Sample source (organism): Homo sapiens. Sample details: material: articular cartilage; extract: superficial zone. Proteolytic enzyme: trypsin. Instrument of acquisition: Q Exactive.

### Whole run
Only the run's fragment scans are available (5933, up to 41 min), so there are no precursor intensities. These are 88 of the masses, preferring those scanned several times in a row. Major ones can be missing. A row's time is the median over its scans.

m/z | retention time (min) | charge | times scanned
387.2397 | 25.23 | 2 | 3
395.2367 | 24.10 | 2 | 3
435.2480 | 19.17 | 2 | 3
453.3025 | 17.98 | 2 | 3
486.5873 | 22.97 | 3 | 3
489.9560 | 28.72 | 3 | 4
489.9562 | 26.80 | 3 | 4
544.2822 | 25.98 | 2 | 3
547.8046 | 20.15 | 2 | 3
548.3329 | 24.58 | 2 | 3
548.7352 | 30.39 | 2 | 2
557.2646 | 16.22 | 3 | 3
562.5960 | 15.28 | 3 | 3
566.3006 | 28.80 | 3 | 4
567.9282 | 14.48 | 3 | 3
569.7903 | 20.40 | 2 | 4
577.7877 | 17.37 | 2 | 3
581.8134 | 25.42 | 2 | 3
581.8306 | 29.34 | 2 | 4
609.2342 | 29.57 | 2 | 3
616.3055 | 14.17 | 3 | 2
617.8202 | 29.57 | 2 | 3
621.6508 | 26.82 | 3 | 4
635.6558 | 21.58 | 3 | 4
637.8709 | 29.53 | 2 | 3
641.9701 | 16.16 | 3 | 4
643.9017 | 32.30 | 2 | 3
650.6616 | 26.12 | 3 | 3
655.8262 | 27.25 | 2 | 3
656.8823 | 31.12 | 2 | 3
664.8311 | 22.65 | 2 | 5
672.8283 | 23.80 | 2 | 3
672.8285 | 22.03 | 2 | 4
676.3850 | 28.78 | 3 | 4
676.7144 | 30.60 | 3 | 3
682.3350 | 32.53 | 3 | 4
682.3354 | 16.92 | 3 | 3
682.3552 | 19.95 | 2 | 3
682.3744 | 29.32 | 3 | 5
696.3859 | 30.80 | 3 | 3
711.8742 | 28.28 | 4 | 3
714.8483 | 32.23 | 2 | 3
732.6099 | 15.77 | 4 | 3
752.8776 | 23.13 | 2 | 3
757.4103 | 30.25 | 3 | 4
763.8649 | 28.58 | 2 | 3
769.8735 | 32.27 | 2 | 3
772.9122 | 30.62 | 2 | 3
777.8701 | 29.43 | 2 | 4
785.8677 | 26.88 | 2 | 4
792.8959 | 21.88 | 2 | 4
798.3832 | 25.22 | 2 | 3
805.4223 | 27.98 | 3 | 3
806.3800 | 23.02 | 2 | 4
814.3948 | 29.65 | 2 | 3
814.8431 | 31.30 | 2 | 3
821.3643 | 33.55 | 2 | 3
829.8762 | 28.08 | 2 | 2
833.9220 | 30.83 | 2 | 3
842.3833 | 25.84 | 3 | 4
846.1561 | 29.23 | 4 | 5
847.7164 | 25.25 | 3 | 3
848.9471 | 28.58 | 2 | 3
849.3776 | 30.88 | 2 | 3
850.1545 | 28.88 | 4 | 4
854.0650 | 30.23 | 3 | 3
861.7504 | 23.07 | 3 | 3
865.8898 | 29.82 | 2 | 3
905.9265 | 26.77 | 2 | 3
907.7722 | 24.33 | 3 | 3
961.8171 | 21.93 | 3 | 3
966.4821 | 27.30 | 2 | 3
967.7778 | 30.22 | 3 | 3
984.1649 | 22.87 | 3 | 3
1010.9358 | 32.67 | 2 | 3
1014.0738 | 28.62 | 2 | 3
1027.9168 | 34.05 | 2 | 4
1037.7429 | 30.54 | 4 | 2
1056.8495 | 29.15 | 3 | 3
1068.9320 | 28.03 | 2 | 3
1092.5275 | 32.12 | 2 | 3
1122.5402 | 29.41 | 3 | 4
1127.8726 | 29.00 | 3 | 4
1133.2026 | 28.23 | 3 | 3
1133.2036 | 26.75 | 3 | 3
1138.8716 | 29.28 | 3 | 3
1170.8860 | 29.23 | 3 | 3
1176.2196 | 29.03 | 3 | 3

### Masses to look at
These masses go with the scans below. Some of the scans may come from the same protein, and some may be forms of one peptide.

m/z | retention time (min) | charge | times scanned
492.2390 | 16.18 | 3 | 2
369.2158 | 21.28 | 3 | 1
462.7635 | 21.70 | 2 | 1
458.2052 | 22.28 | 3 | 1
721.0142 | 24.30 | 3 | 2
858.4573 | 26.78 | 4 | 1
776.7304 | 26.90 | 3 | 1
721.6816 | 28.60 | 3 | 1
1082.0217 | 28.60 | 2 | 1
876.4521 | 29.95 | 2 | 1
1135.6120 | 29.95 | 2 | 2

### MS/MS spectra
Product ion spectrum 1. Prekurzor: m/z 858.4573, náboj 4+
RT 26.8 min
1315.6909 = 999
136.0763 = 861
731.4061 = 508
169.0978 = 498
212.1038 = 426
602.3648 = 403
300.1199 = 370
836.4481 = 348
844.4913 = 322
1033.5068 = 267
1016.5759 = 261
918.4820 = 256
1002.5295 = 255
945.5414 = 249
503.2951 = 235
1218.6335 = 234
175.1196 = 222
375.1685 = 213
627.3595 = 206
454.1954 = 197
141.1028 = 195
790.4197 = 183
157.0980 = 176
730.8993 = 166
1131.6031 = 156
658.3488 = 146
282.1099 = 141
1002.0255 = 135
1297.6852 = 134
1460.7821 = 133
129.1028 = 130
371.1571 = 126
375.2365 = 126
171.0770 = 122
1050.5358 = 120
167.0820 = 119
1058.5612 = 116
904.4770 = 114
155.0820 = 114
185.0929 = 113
Peak identities: [(136.0763, "Imm-Y"), (141.1028, "internal PA-CO"), (157.0980, "internal PS-CO"), (167.0820, "internal PS-H2O"), (169.0978, "internal PA"), (175.1196, "y1"), (185.0929, "internal PS"), (212.1038, "internal PN"), (282.1099, "internal PSD-H2O"), (300.1199, "internal PSD"), (371.1571, "internal PSDA"), (375.1685, "internal PNY"), (375.2365, "y3"), (503.2951, "y4"), (602.3648, "y5"), (627.3595, "b6"), (658.3488, "y12 2+"), (730.8993, "b13 2+"), (731.4061, "y6"), (790.4197, "b7"), (836.4481, "b15 2+"), (844.4913, "y7"), (918.4820, "b8"), (945.5414, "y8"), (1002.0255, "b18 2+"), (1002.5295, "b18 2+ 13C"), (1016.5759, "y9"), (1033.5068, "b9"), (1058.5612, "b19 2+"), (1131.6031, "y10"), (1218.6335, "y11"), (1297.6852, "y12-H2O"), (1315.6909, "y12"), (1460.7821, "b13")]
Call: VRVNSAYQDKVSLPNYPAIPSDATLEVQSLR
Probability correct: 0.99
Alternative assignments: none in contention
From: Aggrecan core protein (ACAN, P16112)

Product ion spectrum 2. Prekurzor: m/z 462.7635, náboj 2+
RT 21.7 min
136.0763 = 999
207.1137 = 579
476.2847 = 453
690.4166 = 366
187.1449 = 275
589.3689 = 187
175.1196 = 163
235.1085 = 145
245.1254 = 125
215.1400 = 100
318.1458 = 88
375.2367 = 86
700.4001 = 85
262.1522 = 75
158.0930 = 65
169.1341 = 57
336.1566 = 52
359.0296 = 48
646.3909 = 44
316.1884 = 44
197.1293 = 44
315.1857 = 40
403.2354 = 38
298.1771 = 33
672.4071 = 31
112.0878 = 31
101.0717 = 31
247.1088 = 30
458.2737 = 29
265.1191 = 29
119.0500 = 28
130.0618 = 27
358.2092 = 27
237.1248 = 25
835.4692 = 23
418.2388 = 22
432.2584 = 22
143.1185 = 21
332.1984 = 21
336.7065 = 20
Peak identities: [(112.0878, "Imm-R-NH3"), (136.0763, "Imm-Y"), (158.0930, "y1-NH3"), (175.1196, "y1"), (187.1449, "internal TI-CO"), (197.1293, "internal TI-H2O"), (207.1137, "a2"), (215.1400, "internal TI"), (235.1085, "b2"), (237.1248, "internal YT-CO"), (245.1254, "y2-NH3"), (247.1088, "internal YT-H2O"), (262.1522, "y2"), (265.1191, "internal YT"), (298.1771, "internal TIT-H2O"), (316.1884, "internal TIT"), (318.1458, "b3-H2O"), (336.1566, "b3"), (336.7065, "y6-H2O 2+"), (358.2092, "y3-NH3"), (375.2367, "y3"), (418.2388, "y7-H2O 2+"), (458.2737, "y4-H2O"), (476.2847, "y4"), (589.3689, "y5"), (672.4071, "y6-H2O"), (690.4166, "y6"), (835.4692, "y7-H2O")]
Call: AYTITISR
Probability correct: 0.99
Alternative assignments: none in contention
From: Inter-alpha-trypsin inhibitor heavy chain H6 (ITIH6, Q6UXX5)

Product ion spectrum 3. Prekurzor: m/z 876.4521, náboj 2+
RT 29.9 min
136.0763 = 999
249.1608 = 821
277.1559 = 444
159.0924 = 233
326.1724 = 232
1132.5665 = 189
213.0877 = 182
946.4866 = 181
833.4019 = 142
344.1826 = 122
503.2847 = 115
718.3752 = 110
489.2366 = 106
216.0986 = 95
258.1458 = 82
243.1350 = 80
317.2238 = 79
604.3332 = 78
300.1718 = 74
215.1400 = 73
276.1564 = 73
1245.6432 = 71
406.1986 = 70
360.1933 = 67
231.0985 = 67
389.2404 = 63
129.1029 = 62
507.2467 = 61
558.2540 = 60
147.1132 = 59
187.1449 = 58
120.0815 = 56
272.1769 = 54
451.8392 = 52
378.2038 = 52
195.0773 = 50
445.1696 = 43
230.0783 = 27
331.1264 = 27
Peak identities: [(129.1029, "y1-H2O"), (136.0763, "Imm-Y"), (147.1132, "y1"), (159.0924, "Imm-W"), (187.1449, "internal TL-CO"), (213.0877, "internal ET-H2O"), (215.1400, "internal TL"), (216.0986, "internal NT"), (230.0783, "internal DN"), (231.0985, "internal ET"), (243.1350, "internal LE"), (249.1608, "a2"), (258.1458, "y2-H2O"), (272.1769, "internal LW-CO"), (276.1564, "y2"), (277.1559, "b2"), (300.1718, "internal LW"), (326.1724, "internal LET-H2O"), (331.1264, "internal DNT"), (344.1826, "internal LET"), (378.2038, "a3"), (389.2404, "y3"), (406.1986, "b3"), (445.1696, "internal DNTN"), (489.2366, "b4-H2O"), (503.2847, "y4"), (507.2467, "b4"), (604.3332, "y5"), (718.3752, "y6"), (833.4019, "y7"), (946.4866, "y8"), (1132.5665, "y9"), (1245.6432, "y10")]
Call: YLETLWLDNTNLEK
Probability correct: 0.99
Alternative assignments: none in contention
From: Chondroadherin (CHAD, O15335)

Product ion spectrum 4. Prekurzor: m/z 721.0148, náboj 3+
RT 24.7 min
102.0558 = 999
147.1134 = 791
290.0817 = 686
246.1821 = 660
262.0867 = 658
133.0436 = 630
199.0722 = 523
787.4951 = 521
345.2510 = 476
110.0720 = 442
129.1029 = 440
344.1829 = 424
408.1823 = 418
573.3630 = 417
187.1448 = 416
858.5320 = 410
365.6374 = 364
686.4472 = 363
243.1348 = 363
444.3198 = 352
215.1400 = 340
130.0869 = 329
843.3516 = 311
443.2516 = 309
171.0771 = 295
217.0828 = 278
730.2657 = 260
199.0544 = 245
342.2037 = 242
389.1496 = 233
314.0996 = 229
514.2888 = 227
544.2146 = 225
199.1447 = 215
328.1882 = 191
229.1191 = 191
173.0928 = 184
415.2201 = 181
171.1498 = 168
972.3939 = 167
Peak identities: [(102.0558, "Imm-E"), (110.0720, "Imm-H"), (129.1029, "y1-H2O"), (130.0869, "y1-NH3"), (133.0436, "a1"), (147.1134, "y1"), (171.1498, "internal VV-CO"), (173.0928, "internal AT"), (187.1448, "internal TL-CO"), (199.0722, "internal SE-H2O"), (199.1447, "internal VV"), (215.1400, "internal TL"), (217.0828, "internal SE"), (229.1191, "internal EV"), (243.1348, "internal IE"), (246.1821, "y2"), (262.0867, "a2"), (290.0817, "b2"), (328.1882, "internal EVV"), (342.2037, "internal LEV"), (344.1829, "internal TLE"), (345.2510, "y3"), (365.6374, "b6 2+"), (389.1496, "b3"), (415.2201, "internal EATL"), (443.2516, "internal TLEV"), (444.3198, "y4"), (544.2146, "b9 2+"), (573.3630, "y5"), (686.4472, "y6"), (730.2657, "b6"), (787.4951, "y7"), (843.3516, "b7"), (858.5320, "y8"), (972.3939, "b8")]
Call: C(+57.02)EVM(+15.99)HGIEDSEATLEVVVK
Probability correct: 0.95
Alternative assignments: none in contention
From: Aggrecan core protein (ACAN, P16112)

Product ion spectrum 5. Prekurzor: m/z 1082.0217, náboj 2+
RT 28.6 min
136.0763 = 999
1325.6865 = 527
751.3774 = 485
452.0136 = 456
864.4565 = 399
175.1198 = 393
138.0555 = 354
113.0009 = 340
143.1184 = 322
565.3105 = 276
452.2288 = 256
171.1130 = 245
Peak identities: [(136.0763, "Imm-Y"), (143.1184, "a2"), (171.1130, "b2"), (175.1198, "y1"), (452.2288, "y3"), (565.3105, "y4"), (751.3774, "y6"), (864.4565, "y7"), (1325.6865, "y11")]
Call: AVYTC(+57.02)NEGYQLLGEINYR
Probability correct: 0.90
Alternative assignments: none in contention
From: Complement factor H (CFH, P08603)

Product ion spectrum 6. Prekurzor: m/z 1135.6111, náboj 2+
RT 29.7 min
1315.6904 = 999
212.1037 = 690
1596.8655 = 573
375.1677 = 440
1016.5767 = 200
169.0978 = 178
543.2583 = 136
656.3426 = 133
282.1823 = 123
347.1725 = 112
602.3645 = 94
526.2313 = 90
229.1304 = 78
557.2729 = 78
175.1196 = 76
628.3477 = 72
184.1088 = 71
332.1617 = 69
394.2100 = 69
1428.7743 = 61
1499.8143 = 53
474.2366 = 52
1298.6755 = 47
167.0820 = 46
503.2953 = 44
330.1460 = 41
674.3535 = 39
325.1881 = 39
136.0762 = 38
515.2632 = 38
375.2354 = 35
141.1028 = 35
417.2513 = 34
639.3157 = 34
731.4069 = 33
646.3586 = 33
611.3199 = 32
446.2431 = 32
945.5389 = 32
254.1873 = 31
Relative to scan 1, this peptide measures about 1160.59 Da lighter. The peaks in common include scan 1's y1, y3, y4, y5, y6, y8, y9 and y12.
Peak identities: [(136.0762, "Imm-Y"), (169.0978, "b2-H2O"), (175.1196, "y1"), (184.1088, "internal PN-CO"), (212.1037, "internal PN"), (282.1823, "b3-H2O"), (325.1881, "internal LPN"), (332.1617, "internal YPA"), (375.1677, "internal PNY"), (375.2354, "y3"), (503.2953, "y4"), (543.2583, "internal PNYPA"), (602.3645, "y5"), (646.3586, "a6"), (656.3426, "b6-H2O"), (674.3535, "b6"), (731.4069, "y6"), (945.5389, "y8"), (1016.5767, "y9"), (1315.6904, "y12"), (1428.7743, "y13"), (1499.8143, "y14"), (1596.8655, "y15")]
Call: VSLPNYPAIPSDATLEVQSLR
Probability correct: 0.99
Alternative assignments: none in contention
From: Aggrecan core protein (ACAN, P16112)

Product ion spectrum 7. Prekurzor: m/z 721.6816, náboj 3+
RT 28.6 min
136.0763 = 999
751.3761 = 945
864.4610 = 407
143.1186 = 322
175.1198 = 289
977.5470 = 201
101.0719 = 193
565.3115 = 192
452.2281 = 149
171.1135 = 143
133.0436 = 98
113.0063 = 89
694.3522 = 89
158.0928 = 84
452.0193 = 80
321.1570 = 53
The same neutral mass as scan 5, at another charge and at about the same time. Recurring here: that scan's b2, y1, y3, y4, y6 and y7.
Peak identities: [(101.0719, "Imm-Q"), (133.0436, "Imm-C(cam)"), (136.0763, "Imm-Y"), (143.1186, "a2"), (158.0928, "y1-NH3"), (171.1135, "b2"), (175.1198, "y1"), (321.1570, "y2-NH3"), (452.2281, "y3"), (565.3115, "y4"), (694.3522, "y5"), (751.3761, "y6"), (864.4610, "y7"), (977.5470, "y8")]
Call: AVYTC(+57.02)NEGYQLLGEINYR
Probability correct: 0.90
Alternative assignments: none in contention
From: Complement factor H (CFH, P08603)

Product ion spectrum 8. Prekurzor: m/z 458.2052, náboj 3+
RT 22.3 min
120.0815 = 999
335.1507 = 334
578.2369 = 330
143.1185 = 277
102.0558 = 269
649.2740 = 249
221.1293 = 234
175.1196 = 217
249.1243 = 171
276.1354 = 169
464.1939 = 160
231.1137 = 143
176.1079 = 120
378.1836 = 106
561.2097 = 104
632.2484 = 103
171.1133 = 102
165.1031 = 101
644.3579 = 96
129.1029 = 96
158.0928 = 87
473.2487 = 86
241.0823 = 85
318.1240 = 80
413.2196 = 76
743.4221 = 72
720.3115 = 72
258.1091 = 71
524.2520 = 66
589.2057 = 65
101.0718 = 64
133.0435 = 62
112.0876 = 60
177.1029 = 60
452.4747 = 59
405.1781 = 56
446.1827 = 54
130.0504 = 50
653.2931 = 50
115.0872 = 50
Peak identities: [(101.0718, "Imm-Q"), (102.0558, "Imm-E"), (112.0876, "Imm-R-NH3"), (120.0815, "Imm-F"), (133.0435, "Imm-C(cam)"), (158.0928, "y1-NH3"), (175.1196, "y1"), (221.1293, "a2"), (231.1137, "b2-H2O"), (249.1243, "b2"), (258.1091, "internal QE"), (276.1354, "internal FQ"), (318.1240, "y2-NH3"), (335.1507, "y2"), (378.1836, "b3-H2O"), (405.1781, "internal FQE"), (446.1827, "y3-H2O"), (464.1939, "y3"), (524.2520, "b4"), (561.2097, "y4-NH3"), (578.2369, "y4"), (632.2484, "y5-NH3"), (649.2740, "y5"), (653.2931, "b5"), (720.3115, "y6")]
Call: FTFQEAANEC(+57.02)R
Probability correct: 0.99
Alternative assignments: none in contention
From: Aggrecan core protein (ACAN, P16112)

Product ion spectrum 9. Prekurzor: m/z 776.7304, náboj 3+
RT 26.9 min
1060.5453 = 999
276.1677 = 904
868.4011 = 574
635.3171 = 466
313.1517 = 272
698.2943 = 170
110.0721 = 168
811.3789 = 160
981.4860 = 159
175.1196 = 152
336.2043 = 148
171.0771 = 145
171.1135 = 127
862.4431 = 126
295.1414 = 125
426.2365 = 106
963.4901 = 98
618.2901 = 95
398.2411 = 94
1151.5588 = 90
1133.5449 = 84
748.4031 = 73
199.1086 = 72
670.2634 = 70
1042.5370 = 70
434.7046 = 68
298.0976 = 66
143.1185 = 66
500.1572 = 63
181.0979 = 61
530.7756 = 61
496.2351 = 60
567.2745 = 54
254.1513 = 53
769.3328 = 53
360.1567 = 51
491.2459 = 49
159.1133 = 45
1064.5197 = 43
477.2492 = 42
Peak identities: [(110.0721, "Imm-H"), (143.1185, "internal LG-CO"), (171.1135, "internal LG"), (175.1196, "y1"), (181.0979, "internal PT-H2O"), (199.1086, "internal PT"), (276.1677, "y2"), (295.1414, "internal PTN-H2O"), (298.0976, "internal HC(+57.02)"), (313.1517, "internal PTN"), (336.2043, "b3"), (360.1567, "internal PFD"), (426.2365, "internal PTNI"), (434.7046, "b8 2+"), (491.2459, "b9 2+"), (496.2351, "b4"), (500.1572, "internal HC(+57.02)SD"), (530.7756, "y9 2+"), (618.2901, "y5-NH3"), (635.3171, "y5"), (698.2943, "b6"), (748.4031, "y6"), (811.3789, "b7"), (862.4431, "y7"), (868.4011, "b8"), (963.4901, "y8"), (981.4860, "b9"), (1042.5370, "y9-H2O"), (1060.5453, "y9"), (1064.5197, "b10-H2O"), (1151.5588, "b11-H2O")]
Call: VVHC(+57.02)SDLGLTSVPTNIPFDTR
Probability correct: 0.99
Alternative assignments: none in contention
From: Asporin (ASPN, Q9BXN1)

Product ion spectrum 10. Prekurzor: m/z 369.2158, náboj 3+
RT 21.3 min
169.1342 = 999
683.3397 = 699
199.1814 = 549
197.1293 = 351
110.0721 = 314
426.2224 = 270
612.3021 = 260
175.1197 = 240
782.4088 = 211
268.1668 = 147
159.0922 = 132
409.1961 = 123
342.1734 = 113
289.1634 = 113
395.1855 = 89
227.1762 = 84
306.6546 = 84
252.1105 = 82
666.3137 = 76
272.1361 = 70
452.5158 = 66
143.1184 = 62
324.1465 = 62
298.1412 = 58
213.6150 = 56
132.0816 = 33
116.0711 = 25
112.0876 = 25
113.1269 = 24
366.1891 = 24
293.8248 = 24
Peak identities: [(110.0721, "Imm-H"), (112.0876, "Imm-R-NH3"), (159.0922, "Imm-W"), (169.1342, "internal PV-CO"), (175.1197, "y1"), (197.1293, "internal PV"), (199.1814, "a2"), (213.6150, "y3 2+"), (227.1762, "b2"), (252.1105, "internal HN"), (268.1668, "internal PVA"), (272.1361, "y2-NH3"), (289.1634, "y2"), (293.8248, "y7 3+"), (298.1412, "y4-NH3 2+"), (306.6546, "y4 2+"), (324.1465, "internal WH"), (342.1734, "y5 2+"), (395.1855, "internal AWH"), (409.1961, "y3-NH3"), (426.2224, "y3"), (612.3021, "y4"), (666.3137, "y5-NH3"), (683.3397, "y5"), (782.4088, "y6")]
Call: ILPVAWHNR
Probability correct: 0.99
Alternative assignments: none in contention
From: Lactadherin (MFGE8, Q08431)

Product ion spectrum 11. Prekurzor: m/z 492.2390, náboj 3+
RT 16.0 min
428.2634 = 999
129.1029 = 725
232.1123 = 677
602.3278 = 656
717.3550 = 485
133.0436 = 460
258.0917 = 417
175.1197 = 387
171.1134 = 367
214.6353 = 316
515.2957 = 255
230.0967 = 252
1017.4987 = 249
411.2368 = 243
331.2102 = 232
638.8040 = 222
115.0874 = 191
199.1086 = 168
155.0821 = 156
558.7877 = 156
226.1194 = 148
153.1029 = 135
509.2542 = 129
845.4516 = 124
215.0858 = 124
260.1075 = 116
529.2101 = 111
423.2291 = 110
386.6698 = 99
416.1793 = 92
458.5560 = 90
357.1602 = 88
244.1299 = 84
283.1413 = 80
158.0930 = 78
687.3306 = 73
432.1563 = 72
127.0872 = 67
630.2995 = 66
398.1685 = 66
Peak identities: [(127.0872, "internal PG-CO"), (133.0436, "Imm-C(cam)"), (155.0821, "internal PG"), (158.0930, "y1-NH3"), (171.1134, "a2"), (175.1197, "y1"), (199.1086, "b2"), (214.6353, "y4 2+"), (230.0967, "internal PC(+57.02)-CO"), (232.1123, "internal C(+57.02)V-CO"), (244.1299, "internal DK"), (258.0917, "internal PC(+57.02)"), (260.1075, "internal C(+57.02)V"), (331.2102, "y3"), (357.1602, "internal PC(+57.02)V"), (411.2368, "y4-NH3"), (416.1793, "internal GDKD"), (423.2291, "y8 2+"), (428.2634, "y4"), (432.1563, "internal C(+57.02)VGD"), (458.5560, "y13 3+"), (509.2542, "y10 2+"), (515.2957, "y5"), (529.2101, "internal PC(+57.02)VGD"), (558.7877, "y11 2+"), (602.3278, "y6"), (638.8040, "y12 2+"), (687.3306, "y13 2+"), (717.3550, "y7"), (845.4516, "y8"), (1017.4987, "y10")]
Call: TPC(+57.02)VGDKDSSPGVR
Probability correct: 0.99
Alternative assignments: none in contention
From: Aggrecan core protein (ACAN, P16112)

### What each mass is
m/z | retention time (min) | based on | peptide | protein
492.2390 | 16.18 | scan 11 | TPC(+57.02)VGDKDSSPGVR | ACAN
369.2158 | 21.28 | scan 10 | ILPVAWHNR | MFGE8
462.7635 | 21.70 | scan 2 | AYTITISR | ITIH6
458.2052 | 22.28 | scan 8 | FTFQEAANEC(+57.02)R | ACAN
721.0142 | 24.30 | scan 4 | C(+57.02)EVM(+15.99)HGIEDSEATLEVVVK | ACAN
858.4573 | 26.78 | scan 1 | VRVNSAYQDKVSLPNYPAIPSDATLEVQSLR | ACAN
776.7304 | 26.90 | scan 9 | VVHC(+57.02)SDLGLTSVPTNIPFDTR | ASPN
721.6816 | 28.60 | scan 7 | AVYTC(+57.02)NEGYQLLGEINYR | CFH
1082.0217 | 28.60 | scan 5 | AVYTC(+57.02)NEGYQLLGEINYR | CFH
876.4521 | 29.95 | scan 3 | YLETLWLDNTNLEK | CHAD
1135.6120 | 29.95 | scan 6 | VSLPNYPAIPSDATLEVQSLR | ACAN

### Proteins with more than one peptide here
- Scans 1, 4, 6, 8 and 11: 5 peptides of Aggrecan core protein (ACAN, P16112). These scans cover residues 94-124, 133-151, 264-274 and 543-556 of its 2530 residues.